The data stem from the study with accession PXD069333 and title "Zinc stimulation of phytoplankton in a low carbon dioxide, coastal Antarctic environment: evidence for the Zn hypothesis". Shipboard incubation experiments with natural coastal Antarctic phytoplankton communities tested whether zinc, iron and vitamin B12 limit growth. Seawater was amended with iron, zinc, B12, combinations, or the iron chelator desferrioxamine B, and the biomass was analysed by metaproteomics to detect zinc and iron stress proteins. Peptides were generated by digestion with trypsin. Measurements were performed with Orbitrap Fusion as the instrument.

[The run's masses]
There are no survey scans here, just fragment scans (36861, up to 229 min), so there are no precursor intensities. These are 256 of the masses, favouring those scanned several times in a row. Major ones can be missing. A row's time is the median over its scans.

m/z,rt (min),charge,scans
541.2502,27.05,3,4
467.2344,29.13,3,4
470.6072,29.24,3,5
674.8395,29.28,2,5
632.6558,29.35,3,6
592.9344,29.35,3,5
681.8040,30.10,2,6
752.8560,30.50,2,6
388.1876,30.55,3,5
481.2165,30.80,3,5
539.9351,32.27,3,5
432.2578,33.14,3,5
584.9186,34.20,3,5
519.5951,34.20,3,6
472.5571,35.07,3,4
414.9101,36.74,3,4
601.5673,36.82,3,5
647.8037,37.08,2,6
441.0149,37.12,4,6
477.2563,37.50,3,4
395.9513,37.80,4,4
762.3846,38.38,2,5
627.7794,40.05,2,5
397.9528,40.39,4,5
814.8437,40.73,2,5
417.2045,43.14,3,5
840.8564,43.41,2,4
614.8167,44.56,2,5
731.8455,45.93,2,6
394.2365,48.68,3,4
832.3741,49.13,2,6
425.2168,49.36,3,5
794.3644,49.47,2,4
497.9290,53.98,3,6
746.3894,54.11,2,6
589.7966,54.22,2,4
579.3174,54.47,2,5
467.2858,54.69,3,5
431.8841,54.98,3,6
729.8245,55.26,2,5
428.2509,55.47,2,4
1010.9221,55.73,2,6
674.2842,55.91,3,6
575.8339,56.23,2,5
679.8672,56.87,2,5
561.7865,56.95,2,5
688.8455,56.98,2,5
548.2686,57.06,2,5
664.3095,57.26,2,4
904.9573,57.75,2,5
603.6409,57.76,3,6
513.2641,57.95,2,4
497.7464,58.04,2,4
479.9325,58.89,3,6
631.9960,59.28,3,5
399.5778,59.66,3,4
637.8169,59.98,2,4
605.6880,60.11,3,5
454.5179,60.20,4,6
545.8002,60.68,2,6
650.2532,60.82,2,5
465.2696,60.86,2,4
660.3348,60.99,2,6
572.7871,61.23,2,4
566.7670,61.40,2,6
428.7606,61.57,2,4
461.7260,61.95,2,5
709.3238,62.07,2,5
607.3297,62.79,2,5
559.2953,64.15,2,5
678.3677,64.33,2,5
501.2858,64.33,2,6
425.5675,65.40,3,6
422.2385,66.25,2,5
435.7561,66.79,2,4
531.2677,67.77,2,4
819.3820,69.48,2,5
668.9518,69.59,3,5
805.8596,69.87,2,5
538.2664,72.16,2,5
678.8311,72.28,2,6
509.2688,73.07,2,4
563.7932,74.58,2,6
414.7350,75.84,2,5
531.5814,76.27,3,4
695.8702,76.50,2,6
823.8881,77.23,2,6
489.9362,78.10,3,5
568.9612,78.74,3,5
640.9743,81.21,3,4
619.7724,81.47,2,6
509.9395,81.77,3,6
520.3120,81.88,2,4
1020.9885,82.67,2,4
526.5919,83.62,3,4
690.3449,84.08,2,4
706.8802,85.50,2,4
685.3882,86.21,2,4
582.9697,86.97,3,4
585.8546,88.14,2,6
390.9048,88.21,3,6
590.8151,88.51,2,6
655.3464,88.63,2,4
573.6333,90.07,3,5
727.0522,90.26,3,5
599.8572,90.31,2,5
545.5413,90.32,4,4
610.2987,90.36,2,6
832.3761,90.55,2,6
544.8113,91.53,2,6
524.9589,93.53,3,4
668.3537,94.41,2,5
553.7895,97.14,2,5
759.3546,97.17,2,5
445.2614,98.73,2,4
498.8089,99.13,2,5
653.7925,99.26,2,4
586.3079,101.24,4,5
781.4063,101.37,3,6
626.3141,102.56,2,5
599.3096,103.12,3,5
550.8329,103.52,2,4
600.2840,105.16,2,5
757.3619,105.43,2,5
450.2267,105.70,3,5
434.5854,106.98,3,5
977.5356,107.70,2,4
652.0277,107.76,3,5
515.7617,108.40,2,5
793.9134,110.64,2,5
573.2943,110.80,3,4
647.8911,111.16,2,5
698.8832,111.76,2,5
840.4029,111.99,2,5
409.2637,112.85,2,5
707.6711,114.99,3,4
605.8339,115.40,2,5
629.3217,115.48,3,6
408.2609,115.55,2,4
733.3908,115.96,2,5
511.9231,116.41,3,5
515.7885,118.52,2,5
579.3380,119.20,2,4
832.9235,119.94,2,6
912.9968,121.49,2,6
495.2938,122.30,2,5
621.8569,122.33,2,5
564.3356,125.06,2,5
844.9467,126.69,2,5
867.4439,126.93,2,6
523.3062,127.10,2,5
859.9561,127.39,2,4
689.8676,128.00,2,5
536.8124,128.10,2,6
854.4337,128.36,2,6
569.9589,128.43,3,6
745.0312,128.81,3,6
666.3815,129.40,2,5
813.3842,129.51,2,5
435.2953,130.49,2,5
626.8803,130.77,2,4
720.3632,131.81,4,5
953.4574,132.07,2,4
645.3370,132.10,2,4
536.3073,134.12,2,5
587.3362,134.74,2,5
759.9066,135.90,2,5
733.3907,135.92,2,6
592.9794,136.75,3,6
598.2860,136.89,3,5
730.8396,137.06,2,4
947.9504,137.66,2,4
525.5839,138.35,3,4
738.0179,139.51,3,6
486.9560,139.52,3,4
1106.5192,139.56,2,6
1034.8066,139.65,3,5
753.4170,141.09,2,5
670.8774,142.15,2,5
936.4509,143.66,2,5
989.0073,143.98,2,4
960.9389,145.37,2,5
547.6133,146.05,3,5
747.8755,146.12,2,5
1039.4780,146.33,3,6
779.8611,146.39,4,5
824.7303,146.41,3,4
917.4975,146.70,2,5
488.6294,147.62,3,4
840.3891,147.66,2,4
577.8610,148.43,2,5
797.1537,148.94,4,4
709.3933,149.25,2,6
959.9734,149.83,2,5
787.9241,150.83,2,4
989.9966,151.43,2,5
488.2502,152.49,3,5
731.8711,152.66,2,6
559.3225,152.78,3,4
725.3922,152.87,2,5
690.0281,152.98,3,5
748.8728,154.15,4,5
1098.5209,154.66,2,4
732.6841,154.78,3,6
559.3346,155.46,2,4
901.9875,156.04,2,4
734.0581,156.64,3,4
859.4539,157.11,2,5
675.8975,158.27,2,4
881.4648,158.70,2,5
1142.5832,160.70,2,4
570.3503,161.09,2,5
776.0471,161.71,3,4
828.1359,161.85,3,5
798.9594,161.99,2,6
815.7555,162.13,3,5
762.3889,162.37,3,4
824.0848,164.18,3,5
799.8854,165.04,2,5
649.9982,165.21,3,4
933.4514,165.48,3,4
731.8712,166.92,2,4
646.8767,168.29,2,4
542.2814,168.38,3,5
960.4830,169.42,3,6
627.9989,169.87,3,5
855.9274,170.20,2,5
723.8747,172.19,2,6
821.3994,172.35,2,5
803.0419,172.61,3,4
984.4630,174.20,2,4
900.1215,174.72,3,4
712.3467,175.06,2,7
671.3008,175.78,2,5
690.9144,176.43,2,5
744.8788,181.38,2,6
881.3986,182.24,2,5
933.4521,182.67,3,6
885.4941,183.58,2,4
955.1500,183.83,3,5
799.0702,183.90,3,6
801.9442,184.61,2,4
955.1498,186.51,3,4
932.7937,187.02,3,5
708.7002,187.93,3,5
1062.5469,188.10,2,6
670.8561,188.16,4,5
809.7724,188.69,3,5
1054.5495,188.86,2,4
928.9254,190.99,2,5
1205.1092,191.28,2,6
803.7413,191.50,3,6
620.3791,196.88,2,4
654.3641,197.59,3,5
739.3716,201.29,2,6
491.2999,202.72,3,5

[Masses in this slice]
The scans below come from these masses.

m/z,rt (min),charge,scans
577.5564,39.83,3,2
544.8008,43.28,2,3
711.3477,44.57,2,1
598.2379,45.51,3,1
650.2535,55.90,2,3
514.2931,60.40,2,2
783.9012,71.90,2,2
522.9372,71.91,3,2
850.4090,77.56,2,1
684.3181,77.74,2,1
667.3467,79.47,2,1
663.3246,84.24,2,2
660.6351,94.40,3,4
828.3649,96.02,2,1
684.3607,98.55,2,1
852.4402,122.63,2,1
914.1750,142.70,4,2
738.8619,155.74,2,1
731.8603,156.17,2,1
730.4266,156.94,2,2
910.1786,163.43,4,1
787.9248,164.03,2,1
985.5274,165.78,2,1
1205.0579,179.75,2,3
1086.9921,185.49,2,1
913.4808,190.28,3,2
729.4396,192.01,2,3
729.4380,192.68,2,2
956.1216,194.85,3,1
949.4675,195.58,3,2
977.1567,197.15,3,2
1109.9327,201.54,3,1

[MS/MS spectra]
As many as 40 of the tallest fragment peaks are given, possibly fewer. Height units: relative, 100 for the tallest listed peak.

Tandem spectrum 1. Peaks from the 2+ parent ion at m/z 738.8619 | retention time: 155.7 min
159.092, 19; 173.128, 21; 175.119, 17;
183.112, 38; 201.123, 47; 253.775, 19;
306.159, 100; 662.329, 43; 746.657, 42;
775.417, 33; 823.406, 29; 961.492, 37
Marked peaks: 175.119 -> y1 +R, 306.159 -> y2 +M, 662.329 -> y5 +LQD, 775.417 -> y6 +I, 961.492 -> y7 +W, 201.123 -> b2 +VT, 183.112 -> b2-H2O, 173.128 -> a2, 159.092 -> imm W
Best match: VTADEWILQDMR [99%]

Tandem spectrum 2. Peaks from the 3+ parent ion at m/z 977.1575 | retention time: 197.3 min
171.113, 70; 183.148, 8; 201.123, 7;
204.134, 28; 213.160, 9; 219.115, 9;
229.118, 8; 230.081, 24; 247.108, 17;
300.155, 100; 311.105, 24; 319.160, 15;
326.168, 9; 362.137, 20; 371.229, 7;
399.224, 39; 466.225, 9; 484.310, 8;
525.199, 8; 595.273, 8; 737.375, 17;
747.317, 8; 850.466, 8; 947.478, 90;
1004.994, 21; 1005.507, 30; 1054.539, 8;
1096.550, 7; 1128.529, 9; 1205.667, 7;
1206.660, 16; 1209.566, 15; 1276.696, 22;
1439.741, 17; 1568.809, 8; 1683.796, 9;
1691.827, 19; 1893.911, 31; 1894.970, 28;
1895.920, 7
Marked peaks: 204.134 -> y2 +GK, 319.160 -> y3 +D, 466.225 -> y4 +F, 595.273 -> y5 +E, 737.375 -> y6 +K(+14.02), 850.466 -> y7 +L, 1895.920 -> y16, 1209.566 -> y20(2+), 171.113 -> b2 +GI, 300.155 -> b3 +E, 399.224 -> b4 +V, 371.229 -> a4, 326.168 -> IDP internal
Best match: GIEVLYMIDPIDEYATQQLK(+14.02)EFDGK [35%]

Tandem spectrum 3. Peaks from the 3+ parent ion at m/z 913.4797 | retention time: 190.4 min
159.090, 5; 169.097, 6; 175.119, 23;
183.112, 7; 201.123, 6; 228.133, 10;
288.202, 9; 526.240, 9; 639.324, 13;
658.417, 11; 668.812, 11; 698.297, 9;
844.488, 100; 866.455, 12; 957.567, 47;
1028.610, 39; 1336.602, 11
Marked peaks: 175.119 -> y1 +R, 288.202 -> y2 +L, 658.417 -> y6, 844.488 -> y8 +GE, 957.567 -> y9 +I, 1028.610 -> y10 +A, 228.133 -> b2 +IN, 866.455 -> b7, 169.097 -> PA internal, 526.240 -> PYQH internal, 639.324 -> PYQHI internal
Best match: INPYQHIPALEDGDFAIGESVAILR [90%]

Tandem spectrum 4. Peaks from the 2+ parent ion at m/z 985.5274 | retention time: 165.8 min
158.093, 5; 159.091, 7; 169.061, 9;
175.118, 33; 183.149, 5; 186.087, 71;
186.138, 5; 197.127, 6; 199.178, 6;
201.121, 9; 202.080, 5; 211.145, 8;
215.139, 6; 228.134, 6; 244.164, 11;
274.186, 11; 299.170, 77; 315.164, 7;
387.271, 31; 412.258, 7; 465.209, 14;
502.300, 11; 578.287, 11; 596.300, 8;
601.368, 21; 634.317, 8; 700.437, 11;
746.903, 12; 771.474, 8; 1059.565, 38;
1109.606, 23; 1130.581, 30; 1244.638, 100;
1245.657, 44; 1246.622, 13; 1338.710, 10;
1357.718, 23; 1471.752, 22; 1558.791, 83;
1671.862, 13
Marked peaks: 175.118 -> y1 +R, 274.186 -> y2 +V, 387.271 -> y3 +I, 502.300 -> y4 +D, 601.368 -> y5 +V, 700.437 -> y6 +V, 771.474 -> y7 +A, 1059.565 -> y9 +C(+57.02)Q, 1130.581 -> y10 +A, 1244.638 -> y11 +N, 1357.718 -> y12 +I, 1471.752 -> y13 +N, 1558.791 -> y14 +S, 1671.862 -> y15 +I, 186.087 -> b2 +GQ, 299.170 -> b3 +L, 412.258 -> b4 +I, 169.061 -> b2-NH3, 596.300 -> b6-NH3, 158.093 -> a2, 201.121 -> IS internal, 202.080 -> SN internal, 228.134 -> NI internal, 315.164 -> ISN internal
Best match: GQLISNINAC(+57.02)QAVVDIVR [99%]

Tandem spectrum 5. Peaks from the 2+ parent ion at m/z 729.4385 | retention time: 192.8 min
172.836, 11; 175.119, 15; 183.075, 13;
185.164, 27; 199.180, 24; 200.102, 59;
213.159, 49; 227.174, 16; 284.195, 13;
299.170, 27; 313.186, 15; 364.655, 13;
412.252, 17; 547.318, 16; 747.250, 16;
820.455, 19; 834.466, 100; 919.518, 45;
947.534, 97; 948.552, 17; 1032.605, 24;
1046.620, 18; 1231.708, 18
Marked peaks: 175.119 -> y1 +R, 547.318 -> y5, 834.466 -> y8 +SSL, 1046.620 -> y10 +VI, 213.159 -> b2 +LV, 284.195 -> b3 +A, 412.252 -> b4 +Q, 185.164 -> a2, 200.102 -> AQ internal, 299.170 -> VAQ internal
Best match: LVAQVISSLTASLR [85%]

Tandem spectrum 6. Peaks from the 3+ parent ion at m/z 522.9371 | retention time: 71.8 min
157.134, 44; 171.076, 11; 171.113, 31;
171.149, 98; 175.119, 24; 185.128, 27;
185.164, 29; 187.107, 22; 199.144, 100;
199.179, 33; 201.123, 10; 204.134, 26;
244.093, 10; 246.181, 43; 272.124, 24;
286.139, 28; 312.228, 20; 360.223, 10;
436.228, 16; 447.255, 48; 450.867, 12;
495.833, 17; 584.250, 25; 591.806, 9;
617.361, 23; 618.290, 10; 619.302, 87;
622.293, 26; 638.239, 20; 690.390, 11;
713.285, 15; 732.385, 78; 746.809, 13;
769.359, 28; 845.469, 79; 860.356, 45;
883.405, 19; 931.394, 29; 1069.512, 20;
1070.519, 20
Marked peaks: 246.181 -> y2 +VK, 618.290 -> y5 +C(+57.02)PD, 883.405 -> y7 +HQ, 1069.512 -> y9 +SV, 171.113 -> b2 +LG, 286.139 -> b3 +D, 1070.519 -> y9 iso1
Best match: LGDVISVHQC(+57.02)PDVK [90%]

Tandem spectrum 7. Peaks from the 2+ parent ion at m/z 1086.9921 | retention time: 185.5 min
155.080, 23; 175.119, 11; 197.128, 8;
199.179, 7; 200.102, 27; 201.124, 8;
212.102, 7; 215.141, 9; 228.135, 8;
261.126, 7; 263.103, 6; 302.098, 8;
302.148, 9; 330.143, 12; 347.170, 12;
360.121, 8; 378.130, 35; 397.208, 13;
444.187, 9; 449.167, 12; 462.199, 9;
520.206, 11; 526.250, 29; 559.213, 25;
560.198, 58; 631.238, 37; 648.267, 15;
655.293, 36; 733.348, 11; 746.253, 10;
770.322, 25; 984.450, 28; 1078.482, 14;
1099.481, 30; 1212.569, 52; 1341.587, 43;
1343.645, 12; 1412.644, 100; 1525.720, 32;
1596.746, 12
Marked peaks: 397.208 -> y3 +SYK, 526.250 -> y4 +E, 655.293 -> y5 +E, 770.322 -> y6 +D, 984.450 -> y8 +TL, 1099.481 -> y9 +D, 1212.569 -> y10 +L, 1341.587 -> y11 +E, 1412.644 -> y12 +A, 1525.720 -> y13 +I, 1596.746 -> y14 +A, 200.102 -> b2 +QA, 347.170 -> b3 +F, 462.199 -> b4 +D, 648.267 -> b6 +DA, 330.143 -> b3-NH3, 444.187 -> b4-H2O, 559.213 -> b5-H2O, 560.198 -> b5-NH3, 631.238 -> b6-NH3, 1078.482 -> precursor-NH3(2+), 197.128 -> TL-H2O internal, 215.141 -> TL internal, 263.103 -> FD internal, 302.098 -> DDA internal, 378.130 -> FDD internal, 449.167 -> AFDD internal
Best match: QAFDDAIAELDTLDEESYK [99%]

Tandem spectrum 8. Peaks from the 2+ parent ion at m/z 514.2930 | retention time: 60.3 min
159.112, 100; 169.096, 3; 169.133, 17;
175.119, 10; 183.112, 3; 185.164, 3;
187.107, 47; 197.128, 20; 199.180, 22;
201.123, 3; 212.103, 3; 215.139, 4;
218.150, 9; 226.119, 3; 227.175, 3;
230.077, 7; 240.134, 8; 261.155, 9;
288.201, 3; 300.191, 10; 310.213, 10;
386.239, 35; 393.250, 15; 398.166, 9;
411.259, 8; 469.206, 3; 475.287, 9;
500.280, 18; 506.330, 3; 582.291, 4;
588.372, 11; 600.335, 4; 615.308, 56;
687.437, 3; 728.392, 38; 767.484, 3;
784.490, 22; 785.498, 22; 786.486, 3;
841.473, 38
Marked peaks: 218.150 -> y2 +AK, 386.239 -> y4 +PA, 500.280 -> y5 +N, 615.308 -> y6 +D, 728.392 -> y7 +I, 841.473 -> y8 +L, 187.107 -> b2 +SV, 300.191 -> b3 +L, 201.123 -> y2-NH3, 169.096 -> b2-H2O, 159.112 -> a2, 199.180 -> LI-CO internal, 212.103 -> NP internal, 227.175 -> LI internal, 230.077 -> DN internal, 240.134 -> PAA internal, 398.166 -> DNPA internal
Best match: SVLIDNPAAK [99%]

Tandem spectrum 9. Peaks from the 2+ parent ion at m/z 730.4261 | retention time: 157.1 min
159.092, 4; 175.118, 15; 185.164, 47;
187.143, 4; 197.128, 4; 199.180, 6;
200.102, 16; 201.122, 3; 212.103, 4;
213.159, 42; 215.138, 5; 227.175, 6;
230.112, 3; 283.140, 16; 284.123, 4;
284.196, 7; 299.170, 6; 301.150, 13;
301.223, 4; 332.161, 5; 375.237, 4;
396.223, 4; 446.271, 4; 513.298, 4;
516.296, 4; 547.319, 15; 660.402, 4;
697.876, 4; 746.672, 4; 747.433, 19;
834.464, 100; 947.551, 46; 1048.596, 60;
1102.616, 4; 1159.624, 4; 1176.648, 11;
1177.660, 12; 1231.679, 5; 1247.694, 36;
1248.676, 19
Marked peaks: 175.118 -> y1 +R, 375.237 -> y3 +SL, 446.271 -> y4 +A, 547.319 -> y5 +T, 660.402 -> y6 +L, 747.433 -> y7 +S, 834.464 -> y8 +S, 947.551 -> y9 +I, 1048.596 -> y10 +T, 1176.648 -> y11 +Q, 1247.694 -> y12 +A, 213.159 -> b2 +LV, 284.196 -> b3 +A, 513.298 -> b5 +QT, 1159.624 -> y11-NH3, 185.164 -> a2, 187.143 -> TI-CO internal, 197.128 -> TI-H2O internal, 200.102 -> AQ internal, 201.122 -> IS internal, 212.103 -> QT-H2O internal, 215.138 -> TI internal, 230.112 -> QT internal, 283.140 -> AQT-H2O internal, 299.170 -> VAQ internal, 301.150 -> AQT internal, 1177.660 -> y11 iso1
Best match: LVAQTISSLTASLR [75%]

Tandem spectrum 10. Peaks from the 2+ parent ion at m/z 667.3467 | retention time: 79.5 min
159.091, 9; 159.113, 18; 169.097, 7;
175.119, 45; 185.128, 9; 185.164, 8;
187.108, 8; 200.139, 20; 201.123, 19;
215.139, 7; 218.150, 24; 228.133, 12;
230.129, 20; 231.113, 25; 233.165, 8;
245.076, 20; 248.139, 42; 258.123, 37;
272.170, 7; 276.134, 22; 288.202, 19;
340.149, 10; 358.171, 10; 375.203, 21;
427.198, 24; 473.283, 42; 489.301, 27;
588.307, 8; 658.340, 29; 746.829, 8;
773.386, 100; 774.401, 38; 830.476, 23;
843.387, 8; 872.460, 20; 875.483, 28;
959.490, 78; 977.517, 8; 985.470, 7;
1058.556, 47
Marked peaks: 175.119 -> y1 +R, 288.202 -> y2 +L, 473.283 -> y4 +QG, 588.307 -> y5 +D, 773.386 -> y7 +GQ, 872.460 -> y8 +V, 959.490 -> y9 +S, 1058.556 -> y10 +V, 276.134 -> b2 +QF, 375.203 -> b3 +V, 258.123 -> b2-H2O, 358.171 -> b3-NH3, 248.139 -> a2, 658.340 -> precursor-H2O(2+), 159.113 -> VS-CO internal, 169.097 -> VS-H2O internal, 187.108 -> VS internal
Best match: QFVSVGQDQGLR [99%]

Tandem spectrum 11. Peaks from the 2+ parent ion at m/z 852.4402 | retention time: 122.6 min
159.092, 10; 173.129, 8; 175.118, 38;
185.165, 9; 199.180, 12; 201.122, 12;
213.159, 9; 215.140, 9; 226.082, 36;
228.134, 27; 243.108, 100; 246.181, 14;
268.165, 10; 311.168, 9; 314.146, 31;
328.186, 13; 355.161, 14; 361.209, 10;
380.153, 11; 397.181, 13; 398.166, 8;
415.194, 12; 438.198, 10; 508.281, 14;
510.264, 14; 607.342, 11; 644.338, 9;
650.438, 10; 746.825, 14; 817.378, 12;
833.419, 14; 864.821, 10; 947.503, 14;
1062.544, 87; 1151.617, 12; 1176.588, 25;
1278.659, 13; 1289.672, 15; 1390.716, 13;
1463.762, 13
Marked peaks: 246.181 -> y2 +VK, 361.209 -> y3 +D, 508.281 -> y4 +F, 607.342 -> y5 +V, 1062.544 -> y9, 1176.588 -> y10 +N, 1289.672 -> y11 +I, 1390.716 -> y12 +T, 243.108 -> b2 +NQ, 314.146 -> b3 +A, 415.194 -> b4 +T, 226.082 -> b2-NH3, 397.181 -> b4-H2O, 398.166 -> b4-NH3, 510.264 -> b5-H2O, 173.129 -> TV-CO internal, 201.122 -> TV internal, 215.140 -> TI internal, 228.134 -> IN internal, 355.161 -> NPE(+14.02) internal
Best match: NQATINPE(+14.02)NTVFDVK [85%]

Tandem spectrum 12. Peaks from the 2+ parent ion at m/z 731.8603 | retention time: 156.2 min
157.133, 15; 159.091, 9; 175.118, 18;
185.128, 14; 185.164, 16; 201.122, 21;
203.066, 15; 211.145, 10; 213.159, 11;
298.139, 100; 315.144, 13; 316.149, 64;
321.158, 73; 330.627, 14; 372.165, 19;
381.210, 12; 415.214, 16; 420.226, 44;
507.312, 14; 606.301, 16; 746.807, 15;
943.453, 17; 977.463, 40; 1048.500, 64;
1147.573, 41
Marked peaks: 321.158 -> y2 +C(+71.04)K, 420.226 -> y3 +V, 606.301 -> y4 +W, 977.463 -> y7 +GWQ, 1048.500 -> y8 +A, 1147.573 -> y9 +V, 203.066 -> b2 +DS, 316.149 -> b3 +I, 415.214 -> b4 +V, 298.139 -> b3-H2O, 185.164 -> IV-CO internal, 201.122 -> SI internal, 213.159 -> IV internal, 315.144 -> WQ internal, 372.165 -> GWQ internal, 159.091 -> imm W
Best match: DSIVAGWQWVC(+71.04)K [75%]

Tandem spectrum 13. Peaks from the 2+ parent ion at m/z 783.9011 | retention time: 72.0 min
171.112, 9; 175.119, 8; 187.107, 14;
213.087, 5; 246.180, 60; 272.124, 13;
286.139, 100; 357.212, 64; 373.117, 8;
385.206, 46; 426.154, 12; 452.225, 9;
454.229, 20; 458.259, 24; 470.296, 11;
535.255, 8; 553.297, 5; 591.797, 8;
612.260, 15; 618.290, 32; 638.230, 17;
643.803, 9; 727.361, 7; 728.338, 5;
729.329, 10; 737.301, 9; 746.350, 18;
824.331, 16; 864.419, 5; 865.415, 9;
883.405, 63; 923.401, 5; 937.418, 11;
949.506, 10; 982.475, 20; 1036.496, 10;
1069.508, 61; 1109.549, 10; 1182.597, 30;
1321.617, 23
Same neutral mass as scan 6, at another charge and at about the same time. Recurring here: scan 6's b2, b3, y2, y5, y7 and y9.
Marked peaks: 246.180 -> y2 +VK, 458.259 -> y4 +PD, 618.290 -> y5 +C(+57.02), 746.350 -> y6 +Q, 883.405 -> y7 +H, 982.475 -> y8 +V, 1069.508 -> y9 +S, 535.255 -> y9(2+), 1182.597 -> y10 +I, 591.797 -> y10(2+), 727.361 -> y13(2+) +GDV, 171.112 -> b2 +LG, 286.139 -> b3 +D, 385.206 -> b4 +V, 949.506 -> b9, 1321.617 -> b12 +C(+57.02)PD, 728.338 -> y6-H2O, 729.329 -> y6-NH3, 357.212 -> a4, 187.107 -> SV internal, 213.087 -> PD internal, 272.124 -> GDV internal, 373.117 -> C(+57.02)PD internal, 426.154 -> HQC(+57.02) internal, 452.225 -> SVHQ internal
Best match: LGDVISVHQC(+57.02)PDVK [99%]

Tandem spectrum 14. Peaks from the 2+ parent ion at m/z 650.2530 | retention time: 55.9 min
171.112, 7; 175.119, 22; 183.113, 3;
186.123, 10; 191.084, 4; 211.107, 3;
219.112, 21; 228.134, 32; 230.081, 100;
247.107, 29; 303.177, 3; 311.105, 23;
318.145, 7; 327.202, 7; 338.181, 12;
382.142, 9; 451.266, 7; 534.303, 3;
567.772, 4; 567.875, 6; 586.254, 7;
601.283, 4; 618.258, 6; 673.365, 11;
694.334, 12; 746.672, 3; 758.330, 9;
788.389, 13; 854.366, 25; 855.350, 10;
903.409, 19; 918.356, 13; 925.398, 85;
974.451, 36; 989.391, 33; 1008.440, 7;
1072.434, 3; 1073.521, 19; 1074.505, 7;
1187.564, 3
Marked peaks: -
Best match: unknown

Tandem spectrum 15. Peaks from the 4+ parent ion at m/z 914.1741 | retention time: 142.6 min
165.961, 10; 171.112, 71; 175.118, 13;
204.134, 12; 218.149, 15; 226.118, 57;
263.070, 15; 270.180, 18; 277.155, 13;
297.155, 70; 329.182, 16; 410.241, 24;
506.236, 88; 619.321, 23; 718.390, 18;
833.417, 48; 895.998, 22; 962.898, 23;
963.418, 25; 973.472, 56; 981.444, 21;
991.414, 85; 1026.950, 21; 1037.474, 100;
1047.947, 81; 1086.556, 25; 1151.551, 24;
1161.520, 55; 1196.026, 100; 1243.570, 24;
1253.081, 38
Marked peaks: 218.149 -> y2 +AK, 506.236 -> y4 +C(+57.02)Q, 619.321 -> y5 +I, 718.390 -> y6 +V, 833.417 -> y7 +D, 1037.474 -> y9 +GM(+15.99), 171.112 -> b2 +AV, 270.180 -> b3 +V, 991.414 -> b17(2+), 1047.947 -> b18(2+) +I, 1196.026 -> b21(2+) +PQA, 329.182 -> y3-NH3, 963.418 -> y8-NH3, 973.472 -> y9-CH4SO, 1086.556 -> y10-CH4SO, 1243.570 -> b22-H2O(2+), 226.118 -> PQ internal, 263.070 -> M(+15.99)D internal, 297.155 -> PQA internal, 410.241 -> IPQA internal
Best match: AVVDC(+57.02)GFEHPSEVQHEC(+57.02)IPQAILGM(+15.99)DVIC(+57.02)QAK [90%]

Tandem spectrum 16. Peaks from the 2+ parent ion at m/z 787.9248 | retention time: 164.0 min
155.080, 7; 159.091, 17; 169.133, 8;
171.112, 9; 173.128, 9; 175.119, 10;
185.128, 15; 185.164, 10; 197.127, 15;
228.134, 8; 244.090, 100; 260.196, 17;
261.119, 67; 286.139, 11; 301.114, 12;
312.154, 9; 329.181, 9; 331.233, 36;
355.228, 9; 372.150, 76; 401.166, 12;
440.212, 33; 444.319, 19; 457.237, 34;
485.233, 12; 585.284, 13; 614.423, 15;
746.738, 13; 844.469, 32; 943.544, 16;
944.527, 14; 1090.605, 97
Marked peaks: 260.196 -> y2 +LK, 331.233 -> y3 +A, 444.319 -> y4 +I, 614.423 -> y6 +GL, 844.469 -> y8 +DD, 943.544 -> y9 +V, 1090.605 -> y10 +F, 244.090 -> b3 +AGD, 372.150 -> b4 +Q, 485.233 -> b5 +I, 457.237 -> a5, 171.112 -> GL internal, 185.128 -> IA internal, 286.139 -> DGL internal, 301.114 -> GDQ internal, 401.166 -> DDGL internal
Best match: AGDQIFVDDGLIALK [99%]

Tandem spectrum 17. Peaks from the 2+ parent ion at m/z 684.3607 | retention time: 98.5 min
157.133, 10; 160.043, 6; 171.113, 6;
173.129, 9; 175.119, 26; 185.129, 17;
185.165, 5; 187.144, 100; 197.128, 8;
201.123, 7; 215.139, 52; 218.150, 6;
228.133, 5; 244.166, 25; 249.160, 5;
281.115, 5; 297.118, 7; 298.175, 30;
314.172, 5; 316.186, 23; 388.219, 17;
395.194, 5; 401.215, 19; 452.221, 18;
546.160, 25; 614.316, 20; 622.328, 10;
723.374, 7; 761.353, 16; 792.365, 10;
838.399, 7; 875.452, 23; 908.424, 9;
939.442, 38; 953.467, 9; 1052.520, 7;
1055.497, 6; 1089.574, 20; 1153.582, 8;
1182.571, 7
Marked peaks: 395.194 -> y3 +M(+15.99)TK, 452.221 -> y4 +G, 622.328 -> y6 +GI, 723.374 -> y7 +T, 838.399 -> y8 +D, 939.442 -> y9 +T, 1052.520 -> y10 +I, 1153.582 -> y11 +T, 215.139 -> b2 +TI, 316.186 -> b3 +T, 388.219 -> y4-CH4SO, 875.452 -> y9-CH4SO, 1089.574 -> y11-CH4SO, 197.128 -> b2-H2O, 298.175 -> b3-H2O, 187.144 -> a2, 171.113 -> GI internal, 228.133 -> GIG internal
Best match: TITITDTGIGM(+15.99)TK [50%]; TLTITDTGIGM(+15.99)TK [50%]
Leucine and isoleucine cannot be told apart here.

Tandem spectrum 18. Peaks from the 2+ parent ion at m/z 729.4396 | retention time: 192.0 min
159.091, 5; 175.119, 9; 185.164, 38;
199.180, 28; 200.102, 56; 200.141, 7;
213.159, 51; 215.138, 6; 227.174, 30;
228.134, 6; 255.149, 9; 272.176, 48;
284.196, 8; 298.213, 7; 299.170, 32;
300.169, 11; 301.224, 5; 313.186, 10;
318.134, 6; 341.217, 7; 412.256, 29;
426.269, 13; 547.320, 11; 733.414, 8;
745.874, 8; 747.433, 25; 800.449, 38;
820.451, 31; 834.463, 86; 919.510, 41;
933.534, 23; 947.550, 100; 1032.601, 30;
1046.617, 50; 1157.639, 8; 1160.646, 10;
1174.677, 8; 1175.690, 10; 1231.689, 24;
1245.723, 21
Same precursor as scan 5. Recurring here: scan 5's b2, b3, b4, y1, y5, y8 and y10.
Marked peaks: 175.119 -> y1 +R, 547.320 -> y5, 747.433 -> y7 +SL, 834.463 -> y8 +S, 947.550 -> y9 +I, 1046.617 -> y10 +V, 1174.677 -> y11 +Q, 1245.723 -> y12 +A, 213.159 -> b2 +LV, 284.196 -> b3 +A, 412.256 -> b4 +Q, 1157.639 -> y11-NH3, 185.164 -> a2, 200.102 -> AQ internal, 200.141 -> QV-CO internal, 215.138 -> LT internal, 228.134 -> QV internal, 299.170 -> VAQ internal, 341.217 -> QVI internal, 1175.690 -> y11 iso1
Best match: LVAQVISSLTASLR [75%]; LIGQIVSSITASLR [15%]

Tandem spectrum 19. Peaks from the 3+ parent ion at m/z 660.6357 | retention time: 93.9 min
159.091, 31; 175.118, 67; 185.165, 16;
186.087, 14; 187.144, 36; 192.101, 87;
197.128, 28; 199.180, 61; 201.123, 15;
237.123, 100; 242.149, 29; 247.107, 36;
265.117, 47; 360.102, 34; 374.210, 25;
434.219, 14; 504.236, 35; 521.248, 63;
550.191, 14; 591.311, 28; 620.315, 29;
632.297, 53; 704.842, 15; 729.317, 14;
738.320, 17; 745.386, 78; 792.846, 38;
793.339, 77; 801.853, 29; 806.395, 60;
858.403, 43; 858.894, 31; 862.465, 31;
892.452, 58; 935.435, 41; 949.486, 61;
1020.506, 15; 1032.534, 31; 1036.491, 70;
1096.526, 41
Marked peaks: 175.118 -> y1 +R, 434.219 -> y3 +C(+57.02)V, 521.248 -> y4 +S, 620.315 -> y5 +V, 806.395 -> y6 +W, 935.435 -> y7 +E, 1036.491 -> y8 +T, 801.853 -> y13(2+), 858.403 -> y14(2+) +I, 265.117 -> b2 +YT, 729.317 -> y12-NH3(2+), 792.846 -> y13-H2O(2+), 793.339 -> y13-NH3(2+), 247.107 -> b2-H2O, 237.123 -> a2, 242.149 -> IQ internal, 159.091 -> imm W
Best match: YTIQEDGHTEWVSC(+57.02)VR [99%]

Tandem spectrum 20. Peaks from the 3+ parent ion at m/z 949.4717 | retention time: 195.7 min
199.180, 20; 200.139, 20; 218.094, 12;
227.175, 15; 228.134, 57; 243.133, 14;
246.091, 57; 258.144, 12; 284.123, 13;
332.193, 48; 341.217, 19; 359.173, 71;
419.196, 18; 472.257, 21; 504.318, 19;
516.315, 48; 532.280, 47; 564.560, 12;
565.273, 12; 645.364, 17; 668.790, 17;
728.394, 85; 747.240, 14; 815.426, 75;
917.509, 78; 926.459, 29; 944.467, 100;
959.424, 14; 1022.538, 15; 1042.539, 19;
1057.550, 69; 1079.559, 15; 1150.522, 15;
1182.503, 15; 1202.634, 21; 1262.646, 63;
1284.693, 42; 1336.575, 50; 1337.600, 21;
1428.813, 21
Marked peaks: 332.193 -> y3 +NAK, 516.315 -> y5 +AL, 728.394 -> y7 +PD, 815.426 -> y8 +S, 944.467 -> y9 +E, 1057.550 -> y10 +L, 419.196 -> b4, 532.280 -> b5 +L, 645.364 -> b6 +L, 1150.522 -> b10, 1336.575 -> b12 +GE, 200.139 -> y2-H2O, 926.459 -> y9-H2O, 199.180 -> LL-CO internal, 227.175 -> LL internal, 228.134 -> LN internal, 243.133 -> LE internal, 284.123 -> PDA internal, 341.217 -> LLN internal
Best match: ITGM(+15.99)LLEM(+15.99)DNGELLNLLESPDALNAK [90%]

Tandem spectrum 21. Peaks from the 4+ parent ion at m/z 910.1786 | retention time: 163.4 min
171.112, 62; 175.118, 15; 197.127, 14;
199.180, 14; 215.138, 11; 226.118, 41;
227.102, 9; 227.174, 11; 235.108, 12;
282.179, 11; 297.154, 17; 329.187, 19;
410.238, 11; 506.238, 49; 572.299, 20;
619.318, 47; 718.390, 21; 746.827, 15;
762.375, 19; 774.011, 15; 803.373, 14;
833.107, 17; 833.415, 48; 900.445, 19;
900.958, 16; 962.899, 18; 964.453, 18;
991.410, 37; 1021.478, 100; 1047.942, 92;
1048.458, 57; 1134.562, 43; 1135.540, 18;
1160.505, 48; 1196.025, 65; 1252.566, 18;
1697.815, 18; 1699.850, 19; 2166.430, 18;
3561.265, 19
Against scan 15, the neutral mass is about 15.98 Da lighter. Shared peaks include scan 15's b2, b17(2+), b18(2+), b21(2+), y4, y5, y6 and y7. Moved by the same mass: scan 15's y9 to 1021.478.
Marked peaks: 506.238 -> y4, 619.318 -> y5 +I, 718.390 -> y6 +V, 833.415 -> y7 +D, 964.453 -> y8 +M, 1021.478 -> y9 +G, 1134.562 -> y10 +L, 171.112 -> b2 +AV, 991.410 -> b17(2+), 1047.942 -> b18(2+) +I, 1160.505 -> b20(2+) +PQ, 774.011 -> b20(3+), 1196.025 -> b21(2+) +A, 1252.566 -> b22(2+) +I, 900.445 -> y16-NH3(2+), 199.180 -> IL-CO internal, 226.118 -> PQ internal, 227.174 -> IL internal, 297.154 -> PQA internal, 410.238 -> IPQA internal
Best match: AVVDC(+57.02)GFEHPSEVQHEC(+57.02)IPQAILGMDVIC(+57.02)QAK [90%]

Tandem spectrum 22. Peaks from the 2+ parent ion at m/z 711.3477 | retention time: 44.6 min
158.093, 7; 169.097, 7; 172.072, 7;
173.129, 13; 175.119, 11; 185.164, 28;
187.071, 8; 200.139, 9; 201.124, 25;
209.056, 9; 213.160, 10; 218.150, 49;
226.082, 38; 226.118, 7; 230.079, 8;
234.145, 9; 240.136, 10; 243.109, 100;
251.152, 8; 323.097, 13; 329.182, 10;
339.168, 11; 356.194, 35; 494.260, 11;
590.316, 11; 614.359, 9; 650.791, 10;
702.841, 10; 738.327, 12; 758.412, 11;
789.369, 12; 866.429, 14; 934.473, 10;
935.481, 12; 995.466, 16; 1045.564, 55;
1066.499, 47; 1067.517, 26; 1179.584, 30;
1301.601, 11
Marked peaks: 218.150 -> y2 +AK, 494.260 -> y4 +FE, 738.327 -> y6 +DE, 866.429 -> y7 +K, 995.466 -> y8 +E, 1066.499 -> y9 +A, 1179.584 -> y10 +L, 243.109 -> b2 +NQ, 356.194 -> b3 +L, 200.139 -> y2-H2O, 201.124 -> y2-NH3, 329.182 -> y3-H2O, 226.082 -> b2-NH3, 339.168 -> b3-NH3, 702.841 -> precursor-NH3(2+)
Best match: NQLAEKDEFEAK [99%]

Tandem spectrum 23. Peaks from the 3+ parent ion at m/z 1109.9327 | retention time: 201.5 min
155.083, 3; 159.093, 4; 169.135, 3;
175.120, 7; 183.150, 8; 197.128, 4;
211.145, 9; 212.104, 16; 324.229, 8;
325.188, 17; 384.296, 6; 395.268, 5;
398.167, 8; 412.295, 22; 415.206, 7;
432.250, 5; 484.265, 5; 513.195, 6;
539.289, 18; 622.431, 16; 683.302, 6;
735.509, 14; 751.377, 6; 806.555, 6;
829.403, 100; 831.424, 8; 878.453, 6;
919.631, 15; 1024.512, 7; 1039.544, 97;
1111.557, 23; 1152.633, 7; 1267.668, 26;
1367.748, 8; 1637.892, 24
Marked peaks: 432.250 -> y4, 829.403 -> y8, 415.206 -> y8(2+), 1039.544 -> y10 +PI, 1152.633 -> y11 +I, 1267.668 -> y12 +D, 412.295 -> b4, 622.431 -> b6 +PI, 735.509 -> b7 +I, 806.555 -> b8 +A, 919.631 -> b9 +I, 1637.892 -> b15, 395.268 -> b4-NH3, 384.296 -> a4, 183.150 -> IP-CO internal, 211.145 -> IP internal, 212.104 -> PN internal, 324.229 -> IPI internal, 325.188 -> PNL internal, 398.167 -> PAND internal, 513.195 -> PANDD internal
Best match: KLGIPIIAILDTNC(+57.02)DPNLVDIPIPANDDAVK [90%]

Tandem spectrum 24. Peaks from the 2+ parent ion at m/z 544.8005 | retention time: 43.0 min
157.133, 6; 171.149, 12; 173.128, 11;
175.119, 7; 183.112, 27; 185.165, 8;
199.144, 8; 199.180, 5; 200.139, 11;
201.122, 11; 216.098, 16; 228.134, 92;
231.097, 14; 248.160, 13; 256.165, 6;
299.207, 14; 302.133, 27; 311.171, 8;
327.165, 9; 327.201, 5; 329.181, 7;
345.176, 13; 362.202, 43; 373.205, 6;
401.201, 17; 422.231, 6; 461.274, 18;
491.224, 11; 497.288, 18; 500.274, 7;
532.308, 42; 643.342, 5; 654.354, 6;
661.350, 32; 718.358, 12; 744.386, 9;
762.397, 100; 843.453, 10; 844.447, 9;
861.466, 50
Marked peaks: 248.160 -> y2 +TK, 362.202 -> y3 +N, 461.274 -> y4 +V, 532.308 -> y5 +A, 661.350 -> y6 +E, 762.397 -> y7 +T, 861.466 -> y8 +V, 228.134 -> b3 +AGV, 327.201 -> b4 +V, 345.176 -> y3-NH3, 643.342 -> y6-H2O, 744.386 -> y7-H2O, 843.453 -> y8-H2O, 844.447 -> y8-NH3, 422.231 -> y8-H2O(2+), 500.274 -> y10-H2O(2+), 200.139 -> a3, 299.207 -> a4, 171.149 -> VV-CO internal, 173.128 -> VT-CO internal, 183.112 -> VT-H2O internal, 199.144 -> VV internal, 201.122 -> VT internal, 216.098 -> NT internal, 231.097 -> TE internal, 256.165 -> GVV internal, 302.133 -> TEA internal, 401.201 -> VTEA internal
Best match: AGVVTEAVNTK [99%]

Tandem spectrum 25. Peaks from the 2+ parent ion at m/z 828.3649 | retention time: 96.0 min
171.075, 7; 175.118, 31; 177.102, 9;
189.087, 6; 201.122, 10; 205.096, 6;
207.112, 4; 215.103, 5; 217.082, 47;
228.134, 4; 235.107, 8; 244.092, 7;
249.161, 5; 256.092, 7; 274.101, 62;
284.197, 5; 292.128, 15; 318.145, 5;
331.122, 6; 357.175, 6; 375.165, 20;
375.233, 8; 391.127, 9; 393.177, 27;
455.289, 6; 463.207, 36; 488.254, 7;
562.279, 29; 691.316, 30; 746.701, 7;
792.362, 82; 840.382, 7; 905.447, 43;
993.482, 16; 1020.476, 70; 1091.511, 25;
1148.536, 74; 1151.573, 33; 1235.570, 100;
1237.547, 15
Marked peaks: 175.118 -> y1 +R, 463.207 -> y3 +C(+57.02)Q, 562.279 -> y4 +V, 691.316 -> y5 +E, 792.362 -> y6 +T, 905.447 -> y7 +I, 1020.476 -> y8 +D, 1091.511 -> y9 +A, 1148.536 -> y10 +G, 1235.570 -> y11 +S, 217.082 -> b2 +TD, 274.101 -> b3 +G, 256.092 -> b3-H2O, 189.087 -> a2, 177.102 -> GF-CO internal, 205.096 -> GF internal, 207.112 -> FS-CO internal, 235.107 -> FS internal, 244.092 -> GAD internal, 292.128 -> GFS internal, 331.122 -> SGAD internal, 357.175 -> GADI internal
Best match: TDGFSGADITEVC(+57.02)QR [90%]

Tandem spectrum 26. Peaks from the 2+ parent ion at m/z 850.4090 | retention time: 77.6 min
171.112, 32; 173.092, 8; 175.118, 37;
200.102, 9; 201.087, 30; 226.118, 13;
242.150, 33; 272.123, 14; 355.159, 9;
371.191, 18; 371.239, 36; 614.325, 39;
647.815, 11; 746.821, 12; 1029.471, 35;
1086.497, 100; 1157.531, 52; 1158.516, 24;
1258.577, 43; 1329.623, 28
Marked peaks: 175.118 -> y1 +R, 371.239 -> y3 +PV, 1029.471 -> y9, 1157.531 -> y11 +AG, 1258.577 -> y12 +T, 1329.623 -> y13 +A, 171.112 -> b2 +AV, 242.150 -> b3 +A, 371.191 -> b4 +E, 173.092 -> AT internal, 201.087 -> AE internal, 272.123 -> AEA internal
Best match: AVAEATAGGGWDNEPVR [99%]

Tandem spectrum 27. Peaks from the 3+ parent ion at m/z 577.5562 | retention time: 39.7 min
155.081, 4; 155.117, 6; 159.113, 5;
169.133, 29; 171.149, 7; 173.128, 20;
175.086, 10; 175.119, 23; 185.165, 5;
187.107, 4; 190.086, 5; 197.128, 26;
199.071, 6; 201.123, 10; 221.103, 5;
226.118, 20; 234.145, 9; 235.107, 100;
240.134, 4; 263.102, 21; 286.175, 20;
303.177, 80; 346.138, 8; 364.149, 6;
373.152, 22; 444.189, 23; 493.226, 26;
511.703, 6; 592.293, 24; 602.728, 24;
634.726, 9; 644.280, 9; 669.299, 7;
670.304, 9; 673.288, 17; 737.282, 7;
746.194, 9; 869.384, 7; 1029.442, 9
Marked peaks: 175.119 -> y1 +R, 303.177 -> y2 +Q, 737.282 -> y6, 634.726 -> y10(2+), 263.102 -> b2 +DF, 364.149 -> b3 +T, 673.288 -> y6-CH4SO, 602.728 -> y10-CH4SO(2+), 346.138 -> b3-H2O, 235.107 -> a2
Best match: DFTVSC(+57.02)M(+15.99)HGDM(+15.99)DQR [90%]

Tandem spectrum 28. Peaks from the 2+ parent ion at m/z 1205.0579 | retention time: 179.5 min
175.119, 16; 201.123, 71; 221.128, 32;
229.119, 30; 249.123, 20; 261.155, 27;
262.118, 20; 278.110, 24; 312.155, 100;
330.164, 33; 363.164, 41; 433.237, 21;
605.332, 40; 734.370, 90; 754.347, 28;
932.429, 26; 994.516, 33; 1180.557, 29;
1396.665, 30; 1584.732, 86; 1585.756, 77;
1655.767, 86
Marked peaks: -
Best match: unknown

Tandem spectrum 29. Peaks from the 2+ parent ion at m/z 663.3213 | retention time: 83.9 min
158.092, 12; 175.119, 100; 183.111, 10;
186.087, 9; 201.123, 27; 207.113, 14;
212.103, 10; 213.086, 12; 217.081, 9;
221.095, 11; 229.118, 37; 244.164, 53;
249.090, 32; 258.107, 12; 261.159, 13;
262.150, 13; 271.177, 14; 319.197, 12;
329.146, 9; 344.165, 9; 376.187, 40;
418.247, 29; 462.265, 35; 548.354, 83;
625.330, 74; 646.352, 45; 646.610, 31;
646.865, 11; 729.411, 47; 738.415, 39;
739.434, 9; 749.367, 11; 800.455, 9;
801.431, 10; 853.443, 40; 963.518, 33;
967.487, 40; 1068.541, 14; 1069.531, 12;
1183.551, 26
Marked peaks: 175.119 -> y1 +R, 262.150 -> y2 +S, 462.265 -> y4 +SL, 625.330 -> y5 +Y, 738.415 -> y6 +L, 853.443 -> y7 +D, 967.487 -> y8 +N, 1068.541 -> y9 +T, 1183.551 -> y10 +D, 258.107 -> b3 +AAD, 158.092 -> y1-NH3
Best match: AADTNDLYSLSR [99%]

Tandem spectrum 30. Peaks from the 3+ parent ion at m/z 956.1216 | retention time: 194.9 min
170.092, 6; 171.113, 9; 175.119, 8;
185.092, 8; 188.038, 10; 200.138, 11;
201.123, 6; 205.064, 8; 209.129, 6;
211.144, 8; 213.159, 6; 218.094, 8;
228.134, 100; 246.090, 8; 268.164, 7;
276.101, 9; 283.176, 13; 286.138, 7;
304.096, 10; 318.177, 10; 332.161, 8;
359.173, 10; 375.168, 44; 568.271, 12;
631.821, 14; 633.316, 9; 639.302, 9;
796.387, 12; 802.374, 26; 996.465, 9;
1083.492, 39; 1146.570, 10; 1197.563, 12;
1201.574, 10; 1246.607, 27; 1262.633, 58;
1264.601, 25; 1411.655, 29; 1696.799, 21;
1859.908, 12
Marked peaks: 318.177 -> y3 +GNK, 568.271 -> y5 +SY, 639.302 -> y6 +A, 802.374 -> y7 +Y, 996.465 -> y9 +GH, 1083.492 -> y10 +S, 1411.655 -> y13 +NTL, 1696.799 -> y16 +TAI, 1859.908 -> y17 +Y, 1246.607 -> y23(2+), 171.113 -> b2 +VA, 228.134 -> b3 +G, 375.168 -> b4 +M(+15.99), 200.138 -> a3, 185.092 -> PS internal, 201.123 -> LS internal, 205.064 -> GM(+15.99) internal, 276.101 -> AGM(+15.99) internal, 332.161 -> PSF internal
Best match: VAGM(+15.99)PSFSTLYTAINTLSGHYASYGNK [90%]

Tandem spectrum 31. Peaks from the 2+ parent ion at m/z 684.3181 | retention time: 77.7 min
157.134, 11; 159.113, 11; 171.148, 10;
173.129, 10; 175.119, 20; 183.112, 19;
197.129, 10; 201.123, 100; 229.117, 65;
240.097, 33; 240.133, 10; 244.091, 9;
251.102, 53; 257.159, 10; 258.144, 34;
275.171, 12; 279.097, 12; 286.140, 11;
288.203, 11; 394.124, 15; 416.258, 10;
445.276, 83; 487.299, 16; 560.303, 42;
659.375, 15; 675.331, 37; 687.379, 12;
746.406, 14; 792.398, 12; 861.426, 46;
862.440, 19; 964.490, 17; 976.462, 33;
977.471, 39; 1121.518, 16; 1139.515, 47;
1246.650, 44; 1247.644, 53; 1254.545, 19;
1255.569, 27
Marked peaks: 275.171 -> y2 +QK, 445.276 -> y4 +GL, 560.303 -> y5 +D, 659.375 -> y6 +V, 746.406 -> y7 +S, 861.426 -> y8 +D, 976.462 -> y9 +D, 1139.515 -> y10 +Y, 1254.545 -> y11 +D, 229.117 -> b2 +ID, 257.159 -> y2-H2O, 258.144 -> y2-NH3, 1121.518 -> y10-H2O, 201.123 -> a2, 251.102 -> DY-CO internal, 279.097 -> DY internal, 286.140 -> DGL internal, 394.124 -> DYD internal, 977.471 -> y9 iso1
Best match: IDYDDSVDGLQK [99%]

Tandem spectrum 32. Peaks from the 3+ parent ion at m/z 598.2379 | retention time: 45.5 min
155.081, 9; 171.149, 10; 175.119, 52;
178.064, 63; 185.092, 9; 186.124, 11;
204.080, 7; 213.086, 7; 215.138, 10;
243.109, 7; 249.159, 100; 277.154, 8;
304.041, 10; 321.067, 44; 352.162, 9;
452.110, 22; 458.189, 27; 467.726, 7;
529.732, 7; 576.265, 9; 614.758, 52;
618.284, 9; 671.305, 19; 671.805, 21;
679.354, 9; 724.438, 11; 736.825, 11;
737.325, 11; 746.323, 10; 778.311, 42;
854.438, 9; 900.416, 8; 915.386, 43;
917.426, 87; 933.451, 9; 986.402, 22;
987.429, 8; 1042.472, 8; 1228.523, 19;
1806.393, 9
Marked peaks: 175.119 -> y1 +R, 618.284 -> y5, 778.311 -> y6 +C(+57.02), 915.386 -> y7 +H, 458.189 -> y7(2+), 986.402 -> y8 +A, 1228.523 -> y11 +GNA, 614.758 -> y11(2+), 671.305 -> y12(2+) +L, 736.825 -> y13(2+) +M, 321.067 -> b2 +C(+57.02)C(+57.02), 452.110 -> b3 +M, 243.109 -> GNA internal, 671.805 -> y12(2+) iso1, 737.325 -> y13(2+) iso1
Best match: C(+57.02)C(+57.02)MLGNAAHC(+57.02)EQADR [99%]

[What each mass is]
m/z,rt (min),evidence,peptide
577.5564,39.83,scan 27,DFTVSC(+57.02)M(+15.99)HGDM(+15.99)DQR
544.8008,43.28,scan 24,AGVVTEAVNTK
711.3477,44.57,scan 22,NQLAEKDEFEAK
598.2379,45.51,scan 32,C(+57.02)C(+57.02)MLGNAAHC(+57.02)EQADR
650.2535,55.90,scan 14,unlabelled
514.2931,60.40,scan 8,SVLIDNPAAK
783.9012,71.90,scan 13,LGDVISVHQC(+57.02)PDVK
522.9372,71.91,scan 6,LGDVISVHQC(+57.02)PDVK
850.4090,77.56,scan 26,AVAEATAGGGWDNEPVR
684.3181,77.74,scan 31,IDYDDSVDGLQK
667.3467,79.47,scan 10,QFVSVGQDQGLR
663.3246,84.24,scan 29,AADTNDLYSLSR
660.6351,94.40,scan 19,YTIQEDGHTEWVSC(+57.02)VR
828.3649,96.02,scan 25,TDGFSGADITEVC(+57.02)QR
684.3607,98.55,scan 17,TITITDTGIGM(+15.99)TK (I or L uncertain)
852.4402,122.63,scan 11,NQATINPE(+14.02)NTVFDVK
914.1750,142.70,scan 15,AVVDC(+57.02)GFEHPSEVQHEC(+57.02)IPQAILGM(+15.99)DVIC(+57.02)QAK
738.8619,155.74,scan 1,VTADEWILQDMR
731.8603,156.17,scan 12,DSIVAGWQWVC(+71.04)K (uncertain)
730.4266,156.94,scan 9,LVAQTISSLTASLR (uncertain)
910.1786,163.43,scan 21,AVVDC(+57.02)GFEHPSEVQHEC(+57.02)IPQAILGMDVIC(+57.02)QAK
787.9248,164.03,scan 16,AGDQIFVDDGLIALK
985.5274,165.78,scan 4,GQLISNINAC(+57.02)QAVVDIVR
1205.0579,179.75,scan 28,unlabelled
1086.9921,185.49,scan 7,QAFDDAIAELDTLDEESYK
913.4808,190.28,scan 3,INPYQHIPALEDGDFAIGESVAILR
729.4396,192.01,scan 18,LVAQVISSLTASLR (uncertain)
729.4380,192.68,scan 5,LVAQVISSLTASLR
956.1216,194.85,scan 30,VAGM(+15.99)PSFSTLYTAINTLSGHYASYGNK
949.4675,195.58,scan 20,ITGM(+15.99)LLEM(+15.99)DNGELLNLLESPDALNAK
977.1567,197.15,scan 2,GIEVLYMIDPIDEYATQQLK(+14.02)EFDGK (only a guess)
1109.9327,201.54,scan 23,KLGIPIIAILDTNC(+57.02)DPNLVDIPIPANDDAVK